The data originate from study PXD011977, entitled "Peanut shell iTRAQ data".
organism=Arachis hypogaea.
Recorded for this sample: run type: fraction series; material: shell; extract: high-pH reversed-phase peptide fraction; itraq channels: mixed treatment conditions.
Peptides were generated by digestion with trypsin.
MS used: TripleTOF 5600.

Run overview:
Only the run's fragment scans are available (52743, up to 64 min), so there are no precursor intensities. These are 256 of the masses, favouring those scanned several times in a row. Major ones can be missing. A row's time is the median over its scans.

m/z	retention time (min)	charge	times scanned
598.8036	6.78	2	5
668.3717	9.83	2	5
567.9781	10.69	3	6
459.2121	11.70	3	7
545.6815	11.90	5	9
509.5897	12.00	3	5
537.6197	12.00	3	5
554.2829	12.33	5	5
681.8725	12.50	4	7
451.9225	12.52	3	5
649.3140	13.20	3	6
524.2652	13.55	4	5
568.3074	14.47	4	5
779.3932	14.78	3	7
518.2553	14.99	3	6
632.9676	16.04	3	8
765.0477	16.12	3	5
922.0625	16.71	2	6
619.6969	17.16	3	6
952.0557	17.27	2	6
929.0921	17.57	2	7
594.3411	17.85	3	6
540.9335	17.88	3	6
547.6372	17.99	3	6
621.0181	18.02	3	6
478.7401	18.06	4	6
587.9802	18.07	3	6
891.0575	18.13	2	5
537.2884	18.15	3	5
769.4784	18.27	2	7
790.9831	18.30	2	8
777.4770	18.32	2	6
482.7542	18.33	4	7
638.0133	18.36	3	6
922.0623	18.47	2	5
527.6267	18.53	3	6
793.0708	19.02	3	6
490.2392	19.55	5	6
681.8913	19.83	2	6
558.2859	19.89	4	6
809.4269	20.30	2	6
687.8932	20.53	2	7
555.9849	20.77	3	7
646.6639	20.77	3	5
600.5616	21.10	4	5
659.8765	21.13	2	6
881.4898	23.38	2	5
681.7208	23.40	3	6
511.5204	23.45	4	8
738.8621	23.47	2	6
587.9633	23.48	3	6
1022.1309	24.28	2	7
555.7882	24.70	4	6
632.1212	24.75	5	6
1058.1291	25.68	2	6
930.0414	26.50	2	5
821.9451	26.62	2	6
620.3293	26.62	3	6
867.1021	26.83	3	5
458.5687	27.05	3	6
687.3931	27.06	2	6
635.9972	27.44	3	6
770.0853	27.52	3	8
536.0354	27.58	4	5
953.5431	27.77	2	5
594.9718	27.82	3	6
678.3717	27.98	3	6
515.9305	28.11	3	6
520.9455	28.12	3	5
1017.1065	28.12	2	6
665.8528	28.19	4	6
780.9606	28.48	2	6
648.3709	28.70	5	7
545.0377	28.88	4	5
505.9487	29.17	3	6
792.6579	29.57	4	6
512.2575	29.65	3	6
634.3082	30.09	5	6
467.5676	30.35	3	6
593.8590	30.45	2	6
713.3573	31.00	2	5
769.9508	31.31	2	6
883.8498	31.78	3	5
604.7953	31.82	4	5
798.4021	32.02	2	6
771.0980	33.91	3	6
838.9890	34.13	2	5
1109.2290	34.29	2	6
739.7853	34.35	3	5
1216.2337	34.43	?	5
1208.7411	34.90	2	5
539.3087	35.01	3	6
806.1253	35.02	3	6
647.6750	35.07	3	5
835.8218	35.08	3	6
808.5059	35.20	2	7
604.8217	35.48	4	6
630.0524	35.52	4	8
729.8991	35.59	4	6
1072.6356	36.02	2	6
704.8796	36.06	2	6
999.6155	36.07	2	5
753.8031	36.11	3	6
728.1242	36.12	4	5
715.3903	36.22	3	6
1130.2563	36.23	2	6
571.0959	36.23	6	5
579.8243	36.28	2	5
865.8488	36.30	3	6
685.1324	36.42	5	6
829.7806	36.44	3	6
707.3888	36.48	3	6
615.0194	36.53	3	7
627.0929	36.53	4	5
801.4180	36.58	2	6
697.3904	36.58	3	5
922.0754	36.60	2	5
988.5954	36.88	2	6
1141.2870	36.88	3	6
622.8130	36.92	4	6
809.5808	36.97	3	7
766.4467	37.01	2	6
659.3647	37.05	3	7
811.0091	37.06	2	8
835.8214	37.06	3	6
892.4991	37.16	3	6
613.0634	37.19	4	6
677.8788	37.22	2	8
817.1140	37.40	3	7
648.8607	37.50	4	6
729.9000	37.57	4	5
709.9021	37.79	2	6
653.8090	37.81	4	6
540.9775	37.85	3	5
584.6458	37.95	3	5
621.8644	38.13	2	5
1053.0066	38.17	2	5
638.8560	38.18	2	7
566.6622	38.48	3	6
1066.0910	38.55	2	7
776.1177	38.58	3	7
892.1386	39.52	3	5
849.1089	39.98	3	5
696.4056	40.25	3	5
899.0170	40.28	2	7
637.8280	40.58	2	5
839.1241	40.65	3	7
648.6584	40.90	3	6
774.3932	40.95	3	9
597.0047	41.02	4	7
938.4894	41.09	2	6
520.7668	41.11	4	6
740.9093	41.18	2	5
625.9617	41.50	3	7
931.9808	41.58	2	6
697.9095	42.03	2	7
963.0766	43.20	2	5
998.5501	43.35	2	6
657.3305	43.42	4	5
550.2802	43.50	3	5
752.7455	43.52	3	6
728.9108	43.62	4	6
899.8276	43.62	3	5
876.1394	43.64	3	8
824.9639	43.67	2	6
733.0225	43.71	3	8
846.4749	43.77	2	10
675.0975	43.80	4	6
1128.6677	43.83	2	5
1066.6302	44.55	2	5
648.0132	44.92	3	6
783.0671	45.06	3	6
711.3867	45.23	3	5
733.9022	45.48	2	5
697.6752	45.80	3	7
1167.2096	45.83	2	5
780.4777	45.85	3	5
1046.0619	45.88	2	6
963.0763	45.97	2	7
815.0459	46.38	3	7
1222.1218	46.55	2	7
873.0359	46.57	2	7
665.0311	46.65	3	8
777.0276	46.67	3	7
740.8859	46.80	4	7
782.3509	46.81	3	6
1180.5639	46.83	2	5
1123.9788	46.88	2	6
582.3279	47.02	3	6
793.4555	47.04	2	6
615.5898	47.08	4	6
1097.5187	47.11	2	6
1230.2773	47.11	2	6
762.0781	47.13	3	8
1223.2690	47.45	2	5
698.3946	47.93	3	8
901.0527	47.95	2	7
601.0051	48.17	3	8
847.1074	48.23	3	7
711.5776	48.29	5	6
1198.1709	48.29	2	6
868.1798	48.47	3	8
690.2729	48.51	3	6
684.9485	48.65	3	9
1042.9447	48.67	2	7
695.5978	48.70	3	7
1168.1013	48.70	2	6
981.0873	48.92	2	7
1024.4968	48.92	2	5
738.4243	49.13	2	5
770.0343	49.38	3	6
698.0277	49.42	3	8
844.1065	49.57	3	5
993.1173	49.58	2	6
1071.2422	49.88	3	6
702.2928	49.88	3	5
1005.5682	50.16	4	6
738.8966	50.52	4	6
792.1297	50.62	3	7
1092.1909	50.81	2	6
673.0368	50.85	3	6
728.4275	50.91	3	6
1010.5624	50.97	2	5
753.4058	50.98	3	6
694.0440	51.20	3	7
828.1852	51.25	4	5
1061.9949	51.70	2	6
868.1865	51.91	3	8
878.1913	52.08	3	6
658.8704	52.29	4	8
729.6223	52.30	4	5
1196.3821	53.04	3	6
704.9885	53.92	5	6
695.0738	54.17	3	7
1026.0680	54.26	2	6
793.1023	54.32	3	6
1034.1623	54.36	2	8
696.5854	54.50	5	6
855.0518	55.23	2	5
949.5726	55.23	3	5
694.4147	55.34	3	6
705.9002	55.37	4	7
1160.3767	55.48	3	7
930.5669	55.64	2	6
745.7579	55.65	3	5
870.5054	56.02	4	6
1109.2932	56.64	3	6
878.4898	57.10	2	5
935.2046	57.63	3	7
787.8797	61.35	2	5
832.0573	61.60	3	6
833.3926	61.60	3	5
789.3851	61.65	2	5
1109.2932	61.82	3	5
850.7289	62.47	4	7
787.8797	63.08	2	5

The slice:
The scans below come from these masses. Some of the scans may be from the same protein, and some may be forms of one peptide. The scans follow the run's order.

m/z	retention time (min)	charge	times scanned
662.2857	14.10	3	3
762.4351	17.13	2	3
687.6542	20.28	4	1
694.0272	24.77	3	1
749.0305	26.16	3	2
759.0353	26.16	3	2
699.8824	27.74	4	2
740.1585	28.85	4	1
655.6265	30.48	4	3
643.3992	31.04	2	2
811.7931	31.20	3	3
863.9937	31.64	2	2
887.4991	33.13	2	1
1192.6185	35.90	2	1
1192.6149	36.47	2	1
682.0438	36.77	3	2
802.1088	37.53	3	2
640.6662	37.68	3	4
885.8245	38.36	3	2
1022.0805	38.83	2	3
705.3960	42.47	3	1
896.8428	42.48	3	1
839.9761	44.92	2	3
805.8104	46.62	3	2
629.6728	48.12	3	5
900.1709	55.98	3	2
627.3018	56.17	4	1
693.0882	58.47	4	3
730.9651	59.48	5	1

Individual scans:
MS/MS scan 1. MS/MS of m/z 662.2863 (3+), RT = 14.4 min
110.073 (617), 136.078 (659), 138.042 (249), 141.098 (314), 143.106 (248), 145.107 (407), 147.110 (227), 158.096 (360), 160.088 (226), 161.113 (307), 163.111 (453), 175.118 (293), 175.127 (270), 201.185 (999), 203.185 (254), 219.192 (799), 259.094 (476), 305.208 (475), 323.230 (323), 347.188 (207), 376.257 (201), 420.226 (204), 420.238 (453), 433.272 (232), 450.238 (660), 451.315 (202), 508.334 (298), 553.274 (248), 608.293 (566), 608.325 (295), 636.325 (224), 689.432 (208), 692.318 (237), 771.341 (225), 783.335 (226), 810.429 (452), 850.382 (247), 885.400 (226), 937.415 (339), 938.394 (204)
Proposed peptide: (itraq8)-DMGYNVSMM(ox)ADSTSR (0.75) or (itraq8)-DMGYNVSM(ox)MADSTSR (0.15)
From: V-type proton ATPase catalytic subunit A (Ahy_A04g021649, A0A445DLJ6)
Peak assignments (best match): 136.078 -> immonium Y, 175.118 -> y1, 305.208 -> tag ion, 420.238 -> b1, 450.238 -> y4, 608.293 -> b3, 783.335 -> y7, 885.400 -> b5

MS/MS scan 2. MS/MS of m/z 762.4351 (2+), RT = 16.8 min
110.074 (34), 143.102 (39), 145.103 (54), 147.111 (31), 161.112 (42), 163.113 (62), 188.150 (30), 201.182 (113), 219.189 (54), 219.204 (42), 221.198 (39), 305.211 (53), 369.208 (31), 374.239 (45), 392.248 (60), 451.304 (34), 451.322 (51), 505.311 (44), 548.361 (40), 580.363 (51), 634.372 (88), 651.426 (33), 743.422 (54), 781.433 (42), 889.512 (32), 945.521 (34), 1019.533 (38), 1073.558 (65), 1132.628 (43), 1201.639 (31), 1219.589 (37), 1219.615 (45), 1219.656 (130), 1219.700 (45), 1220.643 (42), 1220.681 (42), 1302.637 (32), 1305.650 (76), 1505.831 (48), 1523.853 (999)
Proposed peptide: (itraq8)-SIEFYEK(itraq8) (0.98)
From: lactoylglutathione lyase (Ahy_A01g000788, A0A445EL39) (or a close relative)
Peak assignments: 305.211 -> tag ion, 392.248 -> b1, 451.322 -> y1, 580.363 -> y2, 634.372 -> b3, 743.422 -> y3, 781.433 -> b4, 1019.533 -> y5, 1073.558 -> b6, 1132.628 -> y6, 1523.853 -> precursor

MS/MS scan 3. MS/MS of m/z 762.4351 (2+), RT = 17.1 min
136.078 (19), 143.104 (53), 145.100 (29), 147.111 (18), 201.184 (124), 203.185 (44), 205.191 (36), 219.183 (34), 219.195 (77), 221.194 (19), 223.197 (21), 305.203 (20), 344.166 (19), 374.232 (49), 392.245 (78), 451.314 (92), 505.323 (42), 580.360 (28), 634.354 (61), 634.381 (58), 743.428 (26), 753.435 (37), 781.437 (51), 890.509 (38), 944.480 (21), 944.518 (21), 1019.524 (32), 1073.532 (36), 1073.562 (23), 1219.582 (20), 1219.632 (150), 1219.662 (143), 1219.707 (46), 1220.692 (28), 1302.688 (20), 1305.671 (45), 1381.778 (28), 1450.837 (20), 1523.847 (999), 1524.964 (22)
Same precursor as scan 2 and at about the same time. Recurring here: that scan's b1, b3, b4, y1, y2, y3 and y5.
Proposed peptide: (itraq8)-SIEFYEK(itraq8) (0.99)
From: lactoylglutathione lyase (Ahy_A01g000788, A0A445EL39) (or a close relative)
Peak assignments: 136.078 -> immonium Y, 392.245 -> b1, 451.314 -> y1, 505.323 -> b2, 580.360 -> y2, 634.381 -> b3, 743.428 -> y3, 753.435 -> precursor-H2O 2+, 781.437 -> b4, 890.509 -> y4, 944.518 -> b5, 1019.524 -> y5, 1073.532 -> b6, 1523.847 -> precursor

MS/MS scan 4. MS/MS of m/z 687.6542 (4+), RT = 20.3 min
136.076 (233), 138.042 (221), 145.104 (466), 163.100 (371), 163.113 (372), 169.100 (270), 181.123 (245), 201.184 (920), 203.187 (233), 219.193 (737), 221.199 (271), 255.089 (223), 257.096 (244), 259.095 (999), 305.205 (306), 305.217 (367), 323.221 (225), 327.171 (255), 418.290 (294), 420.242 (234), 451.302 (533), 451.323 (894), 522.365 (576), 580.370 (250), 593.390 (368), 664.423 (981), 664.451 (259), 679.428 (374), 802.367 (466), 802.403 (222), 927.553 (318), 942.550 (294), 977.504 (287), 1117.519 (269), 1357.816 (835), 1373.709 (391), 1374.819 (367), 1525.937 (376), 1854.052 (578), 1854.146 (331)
Proposed peptide: K(itraq8)YTEVK(itraq8)PALTNMVAAAK(itraq8) (0.50) or (itraq8)-KYTEVK(itraq8)PALTNMVAAAK(itraq8) (0.40)
From: 5-methyltetrahydropteroyltriglutamate--homocysteine S-methyltransferase (Ahy_B06g084100, A0A444YR86)
Peak assignments (best match): 136.076 -> immonium Y, 305.217 -> tag ion, 451.323 -> y1, 522.365 -> y2, 593.390 -> y3, 664.423 -> y4, 679.428 -> b6 2+, 927.553 -> b11 2+, 1357.816 -> b6, 1525.937 -> b8

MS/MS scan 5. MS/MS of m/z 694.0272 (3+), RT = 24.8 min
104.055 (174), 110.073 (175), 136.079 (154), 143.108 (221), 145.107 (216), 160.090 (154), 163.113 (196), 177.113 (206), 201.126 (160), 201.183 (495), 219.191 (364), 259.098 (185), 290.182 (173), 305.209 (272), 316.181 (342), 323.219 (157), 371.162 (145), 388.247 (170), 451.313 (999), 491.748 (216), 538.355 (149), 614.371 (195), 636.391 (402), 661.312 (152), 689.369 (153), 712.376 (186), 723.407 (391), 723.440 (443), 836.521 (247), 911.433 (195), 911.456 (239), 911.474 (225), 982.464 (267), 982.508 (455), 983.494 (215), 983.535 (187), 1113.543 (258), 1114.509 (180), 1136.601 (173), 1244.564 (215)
Proposed peptide: (itraq8)-M(ox)GPTFGAMMISGQK(itraq8) (0.99)
From: Thiamine thiazole synthase, chloroplastic (THI1, A0A445DZE5)
Peak assignments: 104.055 -> immonium M, 451.313 -> y1, 636.391 -> y3, 689.369 -> b4-H2O, 723.440 -> y4, 836.521 -> y5, 911.456 -> b6, 982.508 -> b7, 1113.543 -> b8, 1244.564 -> b9

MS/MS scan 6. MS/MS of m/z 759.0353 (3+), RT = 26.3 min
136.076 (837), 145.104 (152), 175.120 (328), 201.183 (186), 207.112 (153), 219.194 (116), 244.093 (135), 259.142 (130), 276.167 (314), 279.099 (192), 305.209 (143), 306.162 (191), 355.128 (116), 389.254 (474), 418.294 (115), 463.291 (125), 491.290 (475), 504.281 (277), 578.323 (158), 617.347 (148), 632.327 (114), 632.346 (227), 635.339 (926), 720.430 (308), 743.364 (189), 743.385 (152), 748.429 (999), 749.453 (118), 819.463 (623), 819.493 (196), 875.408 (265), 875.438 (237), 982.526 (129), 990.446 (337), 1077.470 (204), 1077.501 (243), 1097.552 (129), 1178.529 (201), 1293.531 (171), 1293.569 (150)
Proposed peptide: (itraq8)-WSGLAYDTSDDQQDITR (0.99)
From: a variant or close relative of Ribulose bisphosphate carboxylase/oxygenase activase, chloroplastic (Ahy_B02g060813, A0A445AJL0)
Peak assignments: 136.076 -> immonium Y, 175.120 -> y1, 244.093 -> int(DQ), 259.142 -> y2-NH3, 276.167 -> y2, 279.099 -> int(YD), 389.254 -> y3, 463.291 -> a1, 491.290 -> b1, 504.281 -> y4, 578.323 -> b2, 617.347 -> b3-H2O, 632.346 -> y5, 635.339 -> b3, 720.430 -> a4, 743.364 -> y6-NH3, 748.429 -> b4, 819.463 -> b5, 875.408 -> y7, 982.526 -> b6, 990.446 -> y8, 1077.470 -> y9, 1097.552 -> b7, 1178.529 -> y10, 1293.569 -> y11

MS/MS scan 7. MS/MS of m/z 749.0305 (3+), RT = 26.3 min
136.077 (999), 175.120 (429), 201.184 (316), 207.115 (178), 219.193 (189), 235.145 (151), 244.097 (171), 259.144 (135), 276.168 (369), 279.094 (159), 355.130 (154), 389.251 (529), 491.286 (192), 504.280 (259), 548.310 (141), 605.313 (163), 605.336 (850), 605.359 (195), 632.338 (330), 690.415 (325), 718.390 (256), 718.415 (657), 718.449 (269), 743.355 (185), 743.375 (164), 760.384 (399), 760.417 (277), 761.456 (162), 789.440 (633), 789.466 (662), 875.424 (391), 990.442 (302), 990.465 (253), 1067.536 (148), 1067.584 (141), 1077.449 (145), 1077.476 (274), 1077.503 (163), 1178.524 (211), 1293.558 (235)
Proposed peptide: (itraq8)-WGGLAYDTSDDQQDITR (0.99)
From: Ribulose bisphosphate carboxylase/oxygenase activase, chloroplastic (Ahy_B02g060813, A0A445AJL0)
Peak assignments: 136.077 -> immonium Y, 175.120 -> y1, 259.144 -> y2-NH3, 276.168 -> y2, 389.251 -> y3, 491.286 -> b1, 504.280 -> y4, 548.310 -> b2, 605.336 -> b3, 632.338 -> y5, 718.415 -> b4, 743.355 -> precursor-NH3 3+, 743.375 -> y6-NH3, 760.384 -> y6, 761.456 -> a5, 789.466 -> b5, 875.424 -> y7, 990.442 -> y8, 1067.536 -> b7, 1077.476 -> y9, 1178.524 -> y10, 1293.558 -> y11

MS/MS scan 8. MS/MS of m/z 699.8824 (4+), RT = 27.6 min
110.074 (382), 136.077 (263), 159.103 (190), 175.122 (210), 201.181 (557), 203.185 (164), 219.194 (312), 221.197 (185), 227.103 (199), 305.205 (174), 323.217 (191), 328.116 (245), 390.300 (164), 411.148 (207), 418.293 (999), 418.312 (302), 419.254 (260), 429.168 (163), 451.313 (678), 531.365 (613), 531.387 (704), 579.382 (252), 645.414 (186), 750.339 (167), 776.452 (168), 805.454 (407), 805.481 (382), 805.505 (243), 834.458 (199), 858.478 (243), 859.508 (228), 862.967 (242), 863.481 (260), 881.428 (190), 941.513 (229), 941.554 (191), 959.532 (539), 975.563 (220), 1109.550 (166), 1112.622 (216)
Proposed peptide: (itraq8)-ILPDDTLGPETEVHGLPEGAK(itraq8) (0.99)
From: Probable glutamyl endopeptidase, chloroplastic (Ahy_A06g027117, A0A445CMP0)
Peak assignments: 110.074 -> immonium H, 227.103 -> int(PE), 390.300 -> a1, 418.293 -> b1, 451.313 -> y1, 531.387 -> b2, 579.382 -> y3, 805.481 -> y5, 834.458 -> y13 2+, 858.478 -> b5, 862.967 -> y14 2+, 941.513 -> b6-H2O, 959.532 -> b6, 975.563 -> y7, 1112.622 -> y8

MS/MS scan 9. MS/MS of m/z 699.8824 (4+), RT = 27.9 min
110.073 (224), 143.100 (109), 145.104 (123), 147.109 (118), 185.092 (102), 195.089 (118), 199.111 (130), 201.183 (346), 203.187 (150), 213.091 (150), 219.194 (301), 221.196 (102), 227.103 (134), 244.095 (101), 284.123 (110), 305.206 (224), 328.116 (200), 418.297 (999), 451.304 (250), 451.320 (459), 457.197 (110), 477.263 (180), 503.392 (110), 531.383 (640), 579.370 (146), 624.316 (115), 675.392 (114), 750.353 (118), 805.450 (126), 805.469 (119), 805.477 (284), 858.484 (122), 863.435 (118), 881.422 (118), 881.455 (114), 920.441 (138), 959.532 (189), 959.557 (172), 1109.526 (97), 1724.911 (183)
Same precursor as scan 8 and at about the same time. The peaks in common include scan 8's b1, b2, b5, b6, y1, y3 and y5.
Proposed peptide: (itraq8)-ILPDDTLGPETEVHGLPEGAK(itraq8) (0.90)
From: Probable glutamyl endopeptidase, chloroplastic (Ahy_A06g027117, A0A445CMP0)
Peak assignments: 110.073 -> immonium H, 195.089 -> int(HG), 227.103 -> int(PE), 284.123 -> int(GPE), 328.116 -> int(PDD), 418.297 -> b1, 451.320 -> y1, 531.383 -> b2, 579.370 -> y3, 805.469 -> y5, 858.484 -> b5, 959.532 -> b6, 1724.911 -> y14

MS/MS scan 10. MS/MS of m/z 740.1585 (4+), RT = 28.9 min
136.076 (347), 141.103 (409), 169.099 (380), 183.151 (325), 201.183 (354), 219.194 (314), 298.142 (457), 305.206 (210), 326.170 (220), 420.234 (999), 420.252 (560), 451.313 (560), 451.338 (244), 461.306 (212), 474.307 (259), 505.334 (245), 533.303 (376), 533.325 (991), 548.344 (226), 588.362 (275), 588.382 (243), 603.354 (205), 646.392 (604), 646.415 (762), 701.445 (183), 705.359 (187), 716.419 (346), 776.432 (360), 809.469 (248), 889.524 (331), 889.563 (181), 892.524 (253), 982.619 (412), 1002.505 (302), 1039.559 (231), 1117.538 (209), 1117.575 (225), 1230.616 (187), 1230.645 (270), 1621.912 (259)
Proposed peptide: (itraq8)-DIIYTEPAEPLDGEQPAILHK(itraq8) (0.90)
From: Probable glutamyl endopeptidase, chloroplastic (Ahy_A06g027117, A0A445CMP0)
Peak assignments: 136.076 -> immonium Y, 298.142 -> int(EPA), 326.170 -> int(PLD), 420.234 -> b1, 451.313 -> y1, 505.334 -> a2, 533.325 -> b2, 588.382 -> y2, 646.415 -> b3, 809.469 -> b4, 892.524 -> b5-H2O, 982.619 -> y6, 1039.559 -> b6, 1621.912 -> y12

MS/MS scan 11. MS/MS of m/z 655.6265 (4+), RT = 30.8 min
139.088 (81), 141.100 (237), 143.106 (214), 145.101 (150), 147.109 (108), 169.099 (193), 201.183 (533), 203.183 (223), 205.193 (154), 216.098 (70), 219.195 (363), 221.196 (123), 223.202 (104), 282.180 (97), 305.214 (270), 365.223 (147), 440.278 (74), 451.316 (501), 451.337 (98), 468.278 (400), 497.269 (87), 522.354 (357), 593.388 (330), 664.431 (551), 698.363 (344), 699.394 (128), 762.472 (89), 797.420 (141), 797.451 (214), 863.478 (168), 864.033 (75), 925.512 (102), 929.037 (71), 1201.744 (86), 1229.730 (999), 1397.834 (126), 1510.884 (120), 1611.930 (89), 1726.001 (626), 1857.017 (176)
Proposed peptide: (itraq8)-YTEVK(itraq8)PALTNMVAAAK(itraq8) (0.99)
From: 5-methyltetrahydropteroyltriglutamate--homocysteine S-methyltransferase (Ahy_B06g084100, A0A444YR86)
Peak assignments: 216.098 -> int(TN), 282.180 -> int(PAL), 305.214 -> tag ion, 440.278 -> a1, 451.316 -> y1, 468.278 -> b1, 497.269 -> int(PALTN), 522.354 -> y2, 593.388 -> y3, 664.431 -> y4, 698.363 -> b3, 797.420 -> b4, 929.037 -> b11 2+, 1229.730 -> b5, 1397.834 -> b7, 1510.884 -> b8, 1611.930 -> b9, 1726.001 -> b10, 1857.017 -> b11

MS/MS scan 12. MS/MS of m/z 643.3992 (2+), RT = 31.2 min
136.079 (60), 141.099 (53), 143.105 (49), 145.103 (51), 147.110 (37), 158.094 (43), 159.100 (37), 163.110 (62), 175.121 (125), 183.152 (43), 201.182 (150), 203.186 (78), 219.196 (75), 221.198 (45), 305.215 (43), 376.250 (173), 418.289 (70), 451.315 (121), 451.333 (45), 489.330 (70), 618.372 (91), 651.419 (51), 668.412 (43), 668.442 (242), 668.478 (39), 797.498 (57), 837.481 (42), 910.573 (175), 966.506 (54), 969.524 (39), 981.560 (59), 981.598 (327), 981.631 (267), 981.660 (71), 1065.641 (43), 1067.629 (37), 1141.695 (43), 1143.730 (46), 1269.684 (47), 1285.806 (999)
Proposed peptide: (itraq8)-AIEPLLGIR (0.99)
From: Alpha-mannosidase (Ahy_A10g047800, A0A445B3J8)
Peak assignments: 158.094 -> y1-NH3, 175.121 -> y1, 305.215 -> tag ion, 376.250 -> b1, 489.330 -> b2, 618.372 -> b3, 651.419 -> y6-NH3, 668.442 -> y6, 797.498 -> y7, 910.573 -> y8

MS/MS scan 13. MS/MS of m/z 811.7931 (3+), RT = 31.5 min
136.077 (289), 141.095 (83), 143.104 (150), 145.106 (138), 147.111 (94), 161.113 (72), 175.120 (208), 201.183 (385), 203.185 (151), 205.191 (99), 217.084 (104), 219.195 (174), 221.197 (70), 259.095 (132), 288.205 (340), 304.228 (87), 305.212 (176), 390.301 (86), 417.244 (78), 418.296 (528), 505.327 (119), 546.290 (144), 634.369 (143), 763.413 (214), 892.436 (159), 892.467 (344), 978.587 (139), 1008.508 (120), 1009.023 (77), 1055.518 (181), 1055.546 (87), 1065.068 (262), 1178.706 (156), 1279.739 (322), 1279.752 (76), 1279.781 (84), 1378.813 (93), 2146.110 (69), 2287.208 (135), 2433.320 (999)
Proposed peptide: (itraq8)-ISEEEYVTSIK(itraq8)EEIR (0.99)
From: 5-methyltetrahydropteroyltriglutamate--homocysteine S-methyltransferase (Ahy_B06g084100, A0A444YR86)
Peak assignments: 136.077 -> immonium Y, 175.120 -> y1, 288.205 -> y2, 305.212 -> tag ion, 390.301 -> a1, 417.244 -> y3, 418.296 -> b1, 505.327 -> b2, 546.290 -> y4, 634.369 -> b3, 763.413 -> b4, 892.467 -> b5, 978.587 -> y5, 1008.508 -> y14 2+, 1055.518 -> b6, 1065.068 -> b13-NH3 2+, 1178.706 -> y7, 1279.752 -> y8, 1378.813 -> y9, 2146.110 -> b13, 2433.320 -> precursor

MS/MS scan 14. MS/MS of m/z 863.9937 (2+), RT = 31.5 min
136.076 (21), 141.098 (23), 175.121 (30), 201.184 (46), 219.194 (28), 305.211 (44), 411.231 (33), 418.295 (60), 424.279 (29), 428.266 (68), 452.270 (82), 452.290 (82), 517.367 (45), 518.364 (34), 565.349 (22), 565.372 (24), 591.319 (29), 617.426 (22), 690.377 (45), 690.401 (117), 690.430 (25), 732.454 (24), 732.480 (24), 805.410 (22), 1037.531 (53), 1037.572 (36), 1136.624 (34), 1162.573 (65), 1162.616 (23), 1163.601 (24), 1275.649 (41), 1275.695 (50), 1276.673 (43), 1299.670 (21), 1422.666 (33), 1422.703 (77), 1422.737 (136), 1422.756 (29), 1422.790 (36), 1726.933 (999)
Proposed peptide: (itraq8)-FLGNSVDVYPVGR (0.99)
From: Oxysterol-binding protein (Ahy_B03g068376, A0A445A9I3)
Peak assignments: 136.076 -> immonium Y, 175.121 -> y1, 411.231 -> y4-NH3, 424.279 -> a1, 428.266 -> y4, 452.290 -> b1, 565.372 -> b2, 591.319 -> y5, 690.401 -> y6, 805.410 -> y7, 1037.572 -> b7, 1136.624 -> b8, 1162.573 -> y11, 1275.649 -> y12, 1299.670 -> b9

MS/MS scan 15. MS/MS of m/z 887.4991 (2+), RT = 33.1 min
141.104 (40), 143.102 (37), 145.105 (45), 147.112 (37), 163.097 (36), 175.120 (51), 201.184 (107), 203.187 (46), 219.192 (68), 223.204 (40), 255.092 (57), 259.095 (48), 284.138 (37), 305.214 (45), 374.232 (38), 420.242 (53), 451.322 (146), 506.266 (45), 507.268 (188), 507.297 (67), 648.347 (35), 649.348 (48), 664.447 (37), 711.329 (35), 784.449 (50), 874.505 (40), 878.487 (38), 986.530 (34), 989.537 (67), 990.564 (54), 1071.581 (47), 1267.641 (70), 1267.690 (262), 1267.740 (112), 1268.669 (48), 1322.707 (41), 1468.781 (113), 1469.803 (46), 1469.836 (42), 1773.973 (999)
Proposed peptide: (itraq8)-SDPVWVMNVVPAR (0.75) or (itraq8)-DLDLIDGFEK(itraq8) via the M+1 peak (0.10) or anything else (0.15)
From: Methyltransferase (Ahy_B02g058066, A0A445ADS3), if the peptide is right
Peak assignments (best match): 175.120 -> y1, 305.214 -> tag ion, 507.268 -> b2, 878.487 -> precursor-H2O 2+, 1071.581 -> y9, 1267.690 -> y11, 1773.973 -> precursor

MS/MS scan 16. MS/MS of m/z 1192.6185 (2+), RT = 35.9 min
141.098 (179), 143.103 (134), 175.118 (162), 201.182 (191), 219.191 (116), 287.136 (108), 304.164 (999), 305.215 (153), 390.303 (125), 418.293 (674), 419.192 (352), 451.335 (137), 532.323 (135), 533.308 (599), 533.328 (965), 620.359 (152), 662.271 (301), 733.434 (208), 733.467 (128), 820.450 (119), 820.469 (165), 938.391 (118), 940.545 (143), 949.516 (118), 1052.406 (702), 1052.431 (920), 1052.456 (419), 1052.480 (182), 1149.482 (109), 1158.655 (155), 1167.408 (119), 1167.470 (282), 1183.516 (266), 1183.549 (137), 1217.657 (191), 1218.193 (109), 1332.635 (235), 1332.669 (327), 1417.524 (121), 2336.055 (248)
Proposed peptide: VANIESGGEFTVSSAEEIIK(itraq8) (0.60) or (itraq8)-ILQRC(cam)RSEFMVIQDER (0.20) or anything else (0.20)
From: Glutaredoxin-dependent peroxiredoxin (Ahy_B05g074802, Q06H32), if the peptide is right
Peak assignments (best match): 305.215 -> tag ion, 820.450 -> y12-NH3 2+

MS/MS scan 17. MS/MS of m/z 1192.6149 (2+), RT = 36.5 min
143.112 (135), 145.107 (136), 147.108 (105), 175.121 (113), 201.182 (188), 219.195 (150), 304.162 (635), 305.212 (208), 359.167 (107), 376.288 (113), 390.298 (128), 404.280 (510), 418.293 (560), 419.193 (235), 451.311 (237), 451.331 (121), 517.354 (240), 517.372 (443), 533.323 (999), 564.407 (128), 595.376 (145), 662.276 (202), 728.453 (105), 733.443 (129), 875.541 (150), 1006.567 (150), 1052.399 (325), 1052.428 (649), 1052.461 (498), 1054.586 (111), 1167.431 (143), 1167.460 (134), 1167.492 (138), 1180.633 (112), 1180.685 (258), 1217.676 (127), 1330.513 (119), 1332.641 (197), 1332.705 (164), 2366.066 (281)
Proposed peptide: VANIESGGEFTVSSAEEIIK(itraq8) (0.60) or anything else (0.40)
From: Glutaredoxin-dependent peroxiredoxin (Ahy_B05g074802, Q06H32), if the peptide is right
Peak assignments: 305.212 -> tag ion, 451.311 -> y1, 564.407 -> y2, 1180.685 -> y8

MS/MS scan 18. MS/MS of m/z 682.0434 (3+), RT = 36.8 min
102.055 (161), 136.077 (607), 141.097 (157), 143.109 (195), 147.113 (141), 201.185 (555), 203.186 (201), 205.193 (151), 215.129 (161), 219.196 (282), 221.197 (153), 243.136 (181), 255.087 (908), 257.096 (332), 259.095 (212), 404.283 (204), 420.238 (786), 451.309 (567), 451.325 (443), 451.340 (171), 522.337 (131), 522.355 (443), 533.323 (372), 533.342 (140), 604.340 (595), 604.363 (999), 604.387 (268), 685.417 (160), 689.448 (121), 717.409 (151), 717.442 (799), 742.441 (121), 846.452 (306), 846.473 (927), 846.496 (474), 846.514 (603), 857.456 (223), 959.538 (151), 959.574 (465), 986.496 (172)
Proposed peptide: (itraq8)-DLALELVEN(deam)GYAK(itraq8) (0.98)
From: Ribonuclease (Ahy_A08g041069, A0A445C1J4)
Peak assignments: 102.055 -> immonium E, 136.077 -> immonium Y, 243.136 -> int(LE), 420.238 -> b1, 451.325 -> y1, 522.355 -> y2, 533.323 -> b2, 604.363 -> b3, 685.417 -> y3, 689.448 -> a4, 717.442 -> b4, 742.441 -> y4, 846.496 -> b5, 857.456 -> y5, 959.574 -> b6, 986.496 -> y6

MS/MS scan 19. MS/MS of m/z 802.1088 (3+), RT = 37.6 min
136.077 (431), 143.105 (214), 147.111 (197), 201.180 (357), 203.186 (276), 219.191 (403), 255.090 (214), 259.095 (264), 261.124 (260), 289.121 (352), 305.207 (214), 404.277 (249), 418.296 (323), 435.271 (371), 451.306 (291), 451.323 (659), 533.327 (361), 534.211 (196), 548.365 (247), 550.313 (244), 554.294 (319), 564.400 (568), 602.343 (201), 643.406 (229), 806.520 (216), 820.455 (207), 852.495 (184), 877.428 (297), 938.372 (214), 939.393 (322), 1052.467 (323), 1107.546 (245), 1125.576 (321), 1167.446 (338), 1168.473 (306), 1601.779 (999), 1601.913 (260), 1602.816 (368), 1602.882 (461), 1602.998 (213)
Proposed peptide: (itraq8)-IESGGEFTVSSAEEIIK(itraq8) (0.80) or anything else (0.20)
From: Glutaredoxin-dependent peroxiredoxin (Ahy_B05g074802, Q06H32), if the peptide is right
Peak assignments: 418.296 -> b1, 451.323 -> y1, 564.400 -> y2, 806.520 -> y4, 820.455 -> y12-NH3 2+, 1107.546 -> b8-H2O, 1125.576 -> b8

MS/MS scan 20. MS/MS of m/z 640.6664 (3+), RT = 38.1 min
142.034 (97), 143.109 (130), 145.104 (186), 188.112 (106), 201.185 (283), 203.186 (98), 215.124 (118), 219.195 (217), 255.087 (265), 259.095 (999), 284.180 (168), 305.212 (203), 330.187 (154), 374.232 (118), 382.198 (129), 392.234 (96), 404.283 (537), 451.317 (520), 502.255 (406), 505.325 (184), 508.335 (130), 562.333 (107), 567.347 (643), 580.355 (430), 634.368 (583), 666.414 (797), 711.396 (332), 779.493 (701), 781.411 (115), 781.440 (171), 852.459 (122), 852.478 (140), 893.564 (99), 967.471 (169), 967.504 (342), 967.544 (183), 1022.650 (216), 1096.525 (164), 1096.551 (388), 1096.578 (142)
Proposed peptide: (itraq8)-SLEFADELMEK(itraq8) (0.99)
From: Tetratricopeptide SHNi-TPR domain-containing protein (Ahy_B05g079494, A0A444Z9Z3)
Peak assignments: 305.212 -> tag ion, 451.317 -> y1, 505.325 -> b2, 580.355 -> y2, 634.368 -> b3, 711.396 -> y3, 781.440 -> b4, 852.478 -> b5, 967.504 -> b6, 1096.551 -> b7

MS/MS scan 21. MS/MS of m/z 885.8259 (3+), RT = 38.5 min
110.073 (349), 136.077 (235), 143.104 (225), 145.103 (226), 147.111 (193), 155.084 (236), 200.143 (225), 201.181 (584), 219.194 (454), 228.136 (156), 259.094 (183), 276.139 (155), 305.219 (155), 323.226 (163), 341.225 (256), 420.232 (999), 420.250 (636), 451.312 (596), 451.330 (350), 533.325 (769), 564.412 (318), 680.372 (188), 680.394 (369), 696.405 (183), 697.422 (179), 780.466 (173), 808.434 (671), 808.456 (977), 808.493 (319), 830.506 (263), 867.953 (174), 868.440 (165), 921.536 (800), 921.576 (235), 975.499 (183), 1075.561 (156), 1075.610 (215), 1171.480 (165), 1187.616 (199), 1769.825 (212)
Proposed peptide: (itraq8)-DIFQIPGMSSTVNMEHIK(itraq8) (0.99)
From: GST C-terminal domain-containing protein (Ahy_B04g070758, A0A444ZJ26)
Peak assignments: 110.073 -> immonium H, 155.084 -> int(PG), 451.312 -> y1, 533.325 -> b2, 564.412 -> y2, 680.394 -> b3, 808.456 -> b4, 830.506 -> y4, 867.953 -> y13 2+, 921.536 -> b5, 1075.610 -> b7

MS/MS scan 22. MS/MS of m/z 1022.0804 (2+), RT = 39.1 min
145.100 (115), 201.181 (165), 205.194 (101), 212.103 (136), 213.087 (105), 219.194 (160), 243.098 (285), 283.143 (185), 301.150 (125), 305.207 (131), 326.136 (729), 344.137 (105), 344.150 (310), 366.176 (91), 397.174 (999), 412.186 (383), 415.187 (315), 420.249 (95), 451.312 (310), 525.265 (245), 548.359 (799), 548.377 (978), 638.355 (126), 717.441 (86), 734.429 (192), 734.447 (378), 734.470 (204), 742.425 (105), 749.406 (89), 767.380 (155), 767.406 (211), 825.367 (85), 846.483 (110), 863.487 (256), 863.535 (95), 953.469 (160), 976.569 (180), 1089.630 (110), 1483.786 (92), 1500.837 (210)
Against scan 18, this peptide measures about 0.96 Da lighter. Recurring here: scan 18's b4, b5 and y4.
Proposed peptide: (itraq8)-DLALELVENGYAK(itraq8) (0.75) or (itraq8)-GSNFGVSIGNRTPK(itraq8) via the M+1 peak (0.10) or anything else (0.15)
From: Ribonuclease (Ahy_A08g041069, A0A445C1J4), if the peptide is right
Peak assignments (best match): 451.312 -> y1, 717.441 -> b4, 742.425 -> y4, 846.483 -> b5

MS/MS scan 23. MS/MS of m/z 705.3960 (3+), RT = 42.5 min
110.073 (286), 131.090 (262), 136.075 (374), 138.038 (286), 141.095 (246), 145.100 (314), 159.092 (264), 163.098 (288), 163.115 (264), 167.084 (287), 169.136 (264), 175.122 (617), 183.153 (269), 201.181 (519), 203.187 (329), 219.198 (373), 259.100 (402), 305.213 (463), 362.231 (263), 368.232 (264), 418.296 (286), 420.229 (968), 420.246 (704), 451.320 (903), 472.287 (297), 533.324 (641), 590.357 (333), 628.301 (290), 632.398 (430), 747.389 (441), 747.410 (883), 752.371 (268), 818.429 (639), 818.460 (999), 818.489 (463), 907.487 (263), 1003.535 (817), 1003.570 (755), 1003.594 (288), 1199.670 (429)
Proposed peptide: (itraq8)-DIVDAPPVPSLSFSPLR (0.99)
From: Probable glutamyl endopeptidase, chloroplastic (Ahy_A06g027117, A0A445CMP0)
Peak assignments: 175.122 -> y1, 305.213 -> tag ion, 368.232 -> y3-NH3, 420.246 -> b1, 472.287 -> y4, 533.324 -> b2, 632.398 -> b3, 747.410 -> b4, 818.460 -> b5, 1003.570 -> y9, 1199.670 -> y11

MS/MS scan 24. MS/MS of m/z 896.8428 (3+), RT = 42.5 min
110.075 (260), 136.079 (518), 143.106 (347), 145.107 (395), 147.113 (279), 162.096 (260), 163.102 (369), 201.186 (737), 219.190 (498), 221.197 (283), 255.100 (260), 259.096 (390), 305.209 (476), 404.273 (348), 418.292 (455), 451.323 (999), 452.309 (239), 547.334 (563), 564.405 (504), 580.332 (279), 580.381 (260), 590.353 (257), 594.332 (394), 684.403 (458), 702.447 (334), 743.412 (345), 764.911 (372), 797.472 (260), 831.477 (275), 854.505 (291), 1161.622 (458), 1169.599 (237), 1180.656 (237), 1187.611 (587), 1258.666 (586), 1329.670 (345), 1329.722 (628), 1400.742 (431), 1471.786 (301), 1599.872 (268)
Proposed peptide: (itraq8)-VANIESGGEFTVSSAEEIIK(itraq8) (0.90)
From: Glutaredoxin-dependent peroxiredoxin (Ahy_B05g074802, Q06H32)
Peak assignments: 451.323 -> y1, 547.334 -> y7 2+, 564.405 -> y2, 702.447 -> b4, 831.477 -> b5, 1161.622 -> b9, 1180.656 -> y8

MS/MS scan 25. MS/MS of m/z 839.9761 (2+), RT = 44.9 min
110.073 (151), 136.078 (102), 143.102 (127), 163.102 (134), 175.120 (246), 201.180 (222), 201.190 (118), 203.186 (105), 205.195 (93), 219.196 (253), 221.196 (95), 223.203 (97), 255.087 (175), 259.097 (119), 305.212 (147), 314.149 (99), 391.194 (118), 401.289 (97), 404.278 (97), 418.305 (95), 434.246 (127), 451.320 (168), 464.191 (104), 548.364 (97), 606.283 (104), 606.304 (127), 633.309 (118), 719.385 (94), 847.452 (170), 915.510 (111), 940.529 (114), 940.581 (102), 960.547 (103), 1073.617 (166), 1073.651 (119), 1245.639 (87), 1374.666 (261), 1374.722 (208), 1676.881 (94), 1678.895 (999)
Proposed peptide: (itraq8)-EGDILTLLESER (0.99)
From: 40S ribosomal protein S28 (Ahy_A02g004981, A0A445E5C3)
Peak assignments: 175.120 -> y1, 305.212 -> tag ion, 391.194 -> y3, 606.304 -> b3, 633.309 -> y5, 719.385 -> b4, 847.452 -> y7, 915.510 -> b6-H2O, 960.547 -> y8, 1073.617 -> y9

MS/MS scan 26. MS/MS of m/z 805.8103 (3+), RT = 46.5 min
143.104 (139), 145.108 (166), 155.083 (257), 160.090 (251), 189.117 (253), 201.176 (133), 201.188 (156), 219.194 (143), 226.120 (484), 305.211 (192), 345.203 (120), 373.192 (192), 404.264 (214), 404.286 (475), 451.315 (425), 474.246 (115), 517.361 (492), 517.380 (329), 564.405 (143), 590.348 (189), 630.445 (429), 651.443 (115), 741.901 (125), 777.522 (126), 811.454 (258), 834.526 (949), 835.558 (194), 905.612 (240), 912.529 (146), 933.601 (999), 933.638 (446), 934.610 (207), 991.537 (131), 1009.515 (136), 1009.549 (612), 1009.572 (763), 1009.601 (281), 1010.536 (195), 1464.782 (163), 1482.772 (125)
Proposed peptide: (itraq8)-VIIFGVPGAFTPTC(cam)SLK(itraq8) (0.99)
From: Glutaredoxin-dependent peroxiredoxin (Ahy_B05g074802, Q06H32)
Peak assignments: 155.083 -> int(PG), 305.211 -> tag ion, 404.286 -> b1, 451.315 -> y1, 517.361 -> b2, 564.405 -> y2, 630.445 -> b3, 651.443 -> y3, 741.901 -> y11 2+, 777.522 -> b4, 811.454 -> y4, 834.526 -> b5, 905.612 -> a6, 912.529 -> y5, 933.601 -> b6, 934.610 -> b6 isotope, 991.537 -> y6-H2O, 1009.572 -> y6, 1464.782 -> y11-H2O, 1482.772 -> y11

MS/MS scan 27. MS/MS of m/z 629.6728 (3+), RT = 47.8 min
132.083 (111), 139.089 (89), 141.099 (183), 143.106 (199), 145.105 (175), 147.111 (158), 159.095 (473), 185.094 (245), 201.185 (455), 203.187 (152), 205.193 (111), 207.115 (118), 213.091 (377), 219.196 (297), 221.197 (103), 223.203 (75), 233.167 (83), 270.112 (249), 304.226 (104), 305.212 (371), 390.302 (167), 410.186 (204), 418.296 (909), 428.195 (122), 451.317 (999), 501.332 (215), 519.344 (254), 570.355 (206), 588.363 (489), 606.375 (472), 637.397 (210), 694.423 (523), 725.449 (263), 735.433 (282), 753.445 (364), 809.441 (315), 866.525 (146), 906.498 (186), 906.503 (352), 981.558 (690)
Proposed peptide: (itraq8)-ITSFLDPDGWK(itraq8) (0.99)
From: lactoylglutathione lyase (Ahy_A01g000788, A0A445EL39)
Peak assignments: 305.212 -> tag ion, 390.302 -> a1, 418.296 -> b1, 451.317 -> y1, 501.332 -> b2-H2O, 519.344 -> b2, 588.363 -> b3-H2O, 606.375 -> b3, 637.397 -> y2, 694.423 -> y3, 725.449 -> a4, 735.433 -> b4-H2O, 753.445 -> b4, 809.441 -> y4, 866.525 -> b5, 906.498 -> y5, 981.558 -> b6

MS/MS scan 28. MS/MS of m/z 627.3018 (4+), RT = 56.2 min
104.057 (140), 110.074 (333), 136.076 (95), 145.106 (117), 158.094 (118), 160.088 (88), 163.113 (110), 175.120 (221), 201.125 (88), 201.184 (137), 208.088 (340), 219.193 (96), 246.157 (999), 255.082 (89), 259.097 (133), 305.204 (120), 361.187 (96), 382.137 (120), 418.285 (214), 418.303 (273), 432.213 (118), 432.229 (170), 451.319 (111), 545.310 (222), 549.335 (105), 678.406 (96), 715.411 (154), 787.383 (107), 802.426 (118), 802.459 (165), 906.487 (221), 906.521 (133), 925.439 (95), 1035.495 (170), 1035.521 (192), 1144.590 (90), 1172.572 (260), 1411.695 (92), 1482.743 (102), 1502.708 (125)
Proposed peptide: (itraq8)-IMEIDEHIGC(cam)AMSGLIADAR (0.99)
From: Proteasome subunit alpha type (DS421_19g670910, A0A6B9VCC4)
Peak assignments: 110.074 -> immonium H, 158.094 -> y1-NH3, 175.120 -> y1, 246.157 -> y2, 361.187 -> y3, 382.137 -> int(DEH), 418.303 -> b1, 432.213 -> y4, 545.310 -> y5, 549.335 -> b2, 715.411 -> y7, 787.383 -> b11 2+, 802.426 -> y8, 906.487 -> b5, 1035.521 -> b6, 1144.590 -> a7, 1172.572 -> b7, 1502.708 -> b10

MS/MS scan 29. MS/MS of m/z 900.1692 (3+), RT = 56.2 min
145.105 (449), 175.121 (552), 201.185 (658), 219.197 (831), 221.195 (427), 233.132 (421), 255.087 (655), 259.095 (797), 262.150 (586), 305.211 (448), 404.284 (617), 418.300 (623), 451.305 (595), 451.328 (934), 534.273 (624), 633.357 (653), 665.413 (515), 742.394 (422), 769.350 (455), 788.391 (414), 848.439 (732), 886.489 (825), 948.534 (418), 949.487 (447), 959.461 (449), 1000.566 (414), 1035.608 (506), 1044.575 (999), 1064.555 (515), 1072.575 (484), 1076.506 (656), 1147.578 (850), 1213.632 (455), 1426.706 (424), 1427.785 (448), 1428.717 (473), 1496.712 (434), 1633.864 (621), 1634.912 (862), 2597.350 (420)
Proposed peptide: (itraq8)-HSVNTIEQVDILSALADVALER via the M+1 peak (0.25) or (itraq8)-HSVN(deam)TIEQVDILSALADVALER (0.20) or anything else (0.55)
From: Tetratricopeptide SHNi-TPR domain-containing protein (Ahy_B05g079494, A0A444Z9Z3), if the peptide is right
Peak assignments (best match): 175.121 -> y1, 305.211 -> tag ion, 886.489 -> y8, 1044.575 -> y10, 1213.632 -> b8

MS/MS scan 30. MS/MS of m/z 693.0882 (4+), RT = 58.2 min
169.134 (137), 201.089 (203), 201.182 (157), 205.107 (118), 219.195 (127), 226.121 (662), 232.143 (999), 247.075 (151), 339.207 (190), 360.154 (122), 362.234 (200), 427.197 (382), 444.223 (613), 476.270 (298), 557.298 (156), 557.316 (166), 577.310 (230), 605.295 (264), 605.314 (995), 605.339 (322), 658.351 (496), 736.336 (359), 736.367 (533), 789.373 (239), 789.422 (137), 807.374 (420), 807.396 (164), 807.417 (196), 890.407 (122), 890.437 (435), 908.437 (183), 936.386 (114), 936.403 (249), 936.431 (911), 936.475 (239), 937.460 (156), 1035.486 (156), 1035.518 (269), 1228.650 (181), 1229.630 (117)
Proposed peptide: (itraq8)-GNEMAEVLMDFPQLTMTLPDGR (0.99)
From: V-type proton ATPase catalytic subunit A (Ahy_A04g021649, A0A445DLJ6)
Peak assignments: 232.143 -> y2, 247.075 -> int(MD), 360.154 -> int(DFP), 362.234 -> b1, 427.197 -> y4-NH3, 444.223 -> y4, 476.270 -> b2, 557.298 -> y5, 605.314 -> b3, 658.351 -> y6, 736.367 -> b4, 789.373 -> b5-H2O, 807.396 -> b5, 890.437 -> y8, 908.437 -> a6, 936.431 -> b6, 1035.518 -> b7, 1228.650 -> y11

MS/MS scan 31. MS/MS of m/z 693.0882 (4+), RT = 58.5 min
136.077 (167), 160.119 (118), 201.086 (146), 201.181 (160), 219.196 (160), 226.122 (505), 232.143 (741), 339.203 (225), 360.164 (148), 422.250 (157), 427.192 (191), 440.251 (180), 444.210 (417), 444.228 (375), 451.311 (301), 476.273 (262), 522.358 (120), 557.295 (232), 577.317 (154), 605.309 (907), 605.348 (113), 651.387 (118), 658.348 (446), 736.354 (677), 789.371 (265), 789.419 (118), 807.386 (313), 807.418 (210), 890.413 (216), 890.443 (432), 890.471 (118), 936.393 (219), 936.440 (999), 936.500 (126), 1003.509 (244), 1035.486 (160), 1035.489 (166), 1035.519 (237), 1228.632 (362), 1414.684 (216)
Same precursor as scan 30 and at about the same time. The peaks in common include that scan's b6, b7, y2, y4, y5, y6, y8 and y11.
Proposed peptide: (itraq8)-GNEMAEVLMDFPQLTMTLPDGR (0.99)
From: V-type proton ATPase catalytic subunit A (Ahy_A04g021649, A0A445DLJ6)
Peak assignments: 201.086 -> int(AE), 232.143 -> y2, 339.203 -> int(PQL), 427.192 -> y4-NH3, 440.251 -> int(PQLT), 444.228 -> y4, 476.273 -> b2, 557.295 -> y5, 577.317 -> a3, 605.309 -> b3, 658.348 -> y6, 736.354 -> b4, 789.371 -> b5-H2O, 807.386 -> b5, 890.443 -> y8, 936.440 -> b6, 1003.509 -> y9, 1035.519 -> b7, 1228.632 -> y11

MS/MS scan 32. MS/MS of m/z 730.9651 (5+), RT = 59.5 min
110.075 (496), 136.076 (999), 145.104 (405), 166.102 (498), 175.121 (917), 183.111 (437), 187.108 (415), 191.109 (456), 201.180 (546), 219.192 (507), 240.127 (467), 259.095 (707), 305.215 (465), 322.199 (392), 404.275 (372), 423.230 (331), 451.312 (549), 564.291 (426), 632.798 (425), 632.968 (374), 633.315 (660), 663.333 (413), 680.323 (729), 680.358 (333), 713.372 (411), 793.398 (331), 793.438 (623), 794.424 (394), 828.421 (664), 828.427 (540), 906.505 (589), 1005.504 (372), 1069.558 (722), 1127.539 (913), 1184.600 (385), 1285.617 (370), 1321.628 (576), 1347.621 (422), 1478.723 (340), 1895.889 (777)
Proposed peptide: (itraq8)-RHDDSPDHTIFVGDLAADVTDYLLQETFR (0.90)
From: RRM domain-containing protein (Ahy_B04g069425, A0A444ZCM0)
Peak assignments: 136.076 -> immonium Y, 175.121 -> y1, 423.230 -> y3, 632.798 -> b8 2+, 632.968 -> b14 3+, 680.323 -> y5, 828.427 -> b4, 906.505 -> y7, 1005.504 -> b15 2+, 1069.558 -> y8, 1127.539 -> b7, 1184.600 -> y9, 1347.621 -> b9-H2O, 1478.723 -> b10

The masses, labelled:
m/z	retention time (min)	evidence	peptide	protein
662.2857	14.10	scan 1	(itraq8)-DMGYNVSMM(ox)ADSTSR (site uncertain)	V-type proton ATPase catalytic subunit A (A0A445DLJ6)
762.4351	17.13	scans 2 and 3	(itraq8)-SIEFYEK(itraq8)	lactoylglutathione lyase (A0A445EL39) (or a close relative)
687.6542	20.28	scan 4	K(itraq8)YTEVK(itraq8)PALTNMVAAAK(itraq8) (site uncertain)	5-methyltetrahydropteroyltriglutamate--homocysteine S-methyltransferase (A0A444YR86)
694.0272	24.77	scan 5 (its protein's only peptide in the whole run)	(itraq8)-M(ox)GPTFGAMMISGQK(itraq8)	THI1 (rests on one peptide)
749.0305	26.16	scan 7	(itraq8)-WGGLAYDTSDDQQDITR	Ribulose bisphosphate carboxylase/oxygenase activase, chloroplastic (A0A445AJL0)
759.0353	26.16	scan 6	(itraq8)-WSGLAYDTSDDQQDITR	a variant or close relative of Ribulose bisphosphate carboxylase/oxygenase activase, chloroplastic (A0A445AJL0)
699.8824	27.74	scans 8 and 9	(itraq8)-ILPDDTLGPETEVHGLPEGAK(itraq8)	Probable glutamyl endopeptidase, chloroplastic (A0A445CMP0)
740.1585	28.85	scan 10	(itraq8)-DIIYTEPAEPLDGEQPAILHK(itraq8)	Probable glutamyl endopeptidase, chloroplastic (A0A445CMP0)
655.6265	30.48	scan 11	(itraq8)-YTEVK(itraq8)PALTNMVAAAK(itraq8)	5-methyltetrahydropteroyltriglutamate--homocysteine S-methyltransferase (A0A444YR86)
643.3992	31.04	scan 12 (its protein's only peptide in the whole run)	(itraq8)-AIEPLLGIR	Alpha-mannosidase (A0A445B3J8) (rests on one peptide)
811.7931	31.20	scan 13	(itraq8)-ISEEEYVTSIK(itraq8)EEIR	5-methyltetrahydropteroyltriglutamate--homocysteine S-methyltransferase (A0A444YR86)
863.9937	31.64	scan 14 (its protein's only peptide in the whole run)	(itraq8)-FLGNSVDVYPVGR	Oxysterol-binding protein (A0A445A9I3) (rests on one peptide)
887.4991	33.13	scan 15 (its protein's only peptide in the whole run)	(itraq8)-SDPVWVMNVVPAR (uncertain)	Methyltransferase (A0A445ADS3), if the peptide is right (rests on one peptide)
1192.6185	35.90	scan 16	VANIESGGEFTVSSAEEIIK(itraq8) (uncertain)	Glutaredoxin-dependent peroxiredoxin (Q06H32), if the peptide is right
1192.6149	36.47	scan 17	VANIESGGEFTVSSAEEIIK(itraq8) (uncertain)	Glutaredoxin-dependent peroxiredoxin (Q06H32), if the peptide is right
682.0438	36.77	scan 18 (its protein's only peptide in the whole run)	(itraq8)-DLALELVEN(deam)GYAK(itraq8)	Ribonuclease (A0A445C1J4) (rests on one peptide)
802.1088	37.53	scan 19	(itraq8)-IESGGEFTVSSAEEIIK(itraq8) (uncertain)	Glutaredoxin-dependent peroxiredoxin (Q06H32), if the peptide is right
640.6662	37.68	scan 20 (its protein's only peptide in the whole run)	(itraq8)-SLEFADELMEK(itraq8)	Tetratricopeptide SHNi-TPR domain-containing protein (A0A444Z9Z3) (rests on one peptide)
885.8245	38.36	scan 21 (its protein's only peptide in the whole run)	(itraq8)-DIFQIPGMSSTVNMEHIK(itraq8)	GST C-terminal domain-containing protein (A0A444ZJ26) (rests on one peptide)
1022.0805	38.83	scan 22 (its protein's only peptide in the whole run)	(itraq8)-DLALELVENGYAK(itraq8) (uncertain)	Ribonuclease (A0A445C1J4), if the peptide is right (rests on one peptide)
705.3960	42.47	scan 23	(itraq8)-DIVDAPPVPSLSFSPLR	Probable glutamyl endopeptidase, chloroplastic (A0A445CMP0)
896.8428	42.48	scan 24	(itraq8)-VANIESGGEFTVSSAEEIIK(itraq8)	Glutaredoxin-dependent peroxiredoxin (Q06H32)
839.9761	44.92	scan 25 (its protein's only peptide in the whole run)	(itraq8)-EGDILTLLESER	40S ribosomal protein S28 (A0A445E5C3) (rests on one peptide)
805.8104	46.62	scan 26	(itraq8)-VIIFGVPGAFTPTC(cam)SLK(itraq8)	Glutaredoxin-dependent peroxiredoxin (Q06H32)
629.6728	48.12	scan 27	(itraq8)-ITSFLDPDGWK(itraq8)	lactoylglutathione lyase (A0A445EL39)
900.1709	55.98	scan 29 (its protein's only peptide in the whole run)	(itraq8)-HSVNTIEQVDILSALADVALER via the M+1 peak (only a guess)	Tetratricopeptide SHNi-TPR domain-containing protein (A0A444Z9Z3), if the peptide is right (rests on one peptide)
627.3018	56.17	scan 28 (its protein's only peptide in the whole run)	(itraq8)-IMEIDEHIGC(cam)AMSGLIADAR	Proteasome subunit alpha type (A0A6B9VCC4) (rests on one peptide)
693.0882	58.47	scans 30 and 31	(itraq8)-GNEMAEVLMDFPQLTMTLPDGR	V-type proton ATPase catalytic subunit A (A0A445DLJ6)
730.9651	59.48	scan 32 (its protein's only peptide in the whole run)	(itraq8)-RHDDSPDHTIFVGDLAADVTDYLLQETFR	RRM domain-containing protein (A0A444ZCM0) (rests on one peptide)

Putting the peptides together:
- Scans 1, 30 and 31: 2 peptides of V-type proton ATPase catalytic subunit A (Ahy_A04g021649, A0A445DLJ6). These scans cover residues 367-388 and 426-440 of its 707 residues.
- Scans 2, 3 and 27: 2 peptides of lactoylglutathione lyase (Ahy_A01g000788, A0A445EL39). These scans cover residues 158-164 and 256-266 of its 280 residues. 1 of the peptides could also come from a close relative.
- Scans 4, 11 and 13: 3 peptides of 5-methyltetrahydropteroyltriglutamate--homocysteine S-methyltransferase (Ahy_B06g084100, A0A444YR86). These scans cover residues 496-510 and 777-793 of its 801 residues.
- Scans 6 and 7: 2 peptides of Ribulose bisphosphate carboxylase/oxygenase activase, chloroplastic (Ahy_B02g060813, A0A445AJL0) or of its close relatives.
- Scans 8, 9, 10 and 23: 3 peptides of Probable glutamyl endopeptidase, chloroplastic (Ahy_A06g027117, A0A445CMP0). These scans cover residues 166-182, 232-252 and 495-515 of its 1085 residues.
- Scans 24 and 26: 2 peptides of Glutaredoxin-dependent peroxiredoxin (Ahy_B05g074802, Q06H32). These scans cover residues 38-54 and 141-160 of its 162 residues. Scans 16, 17 and 19 may belong here too.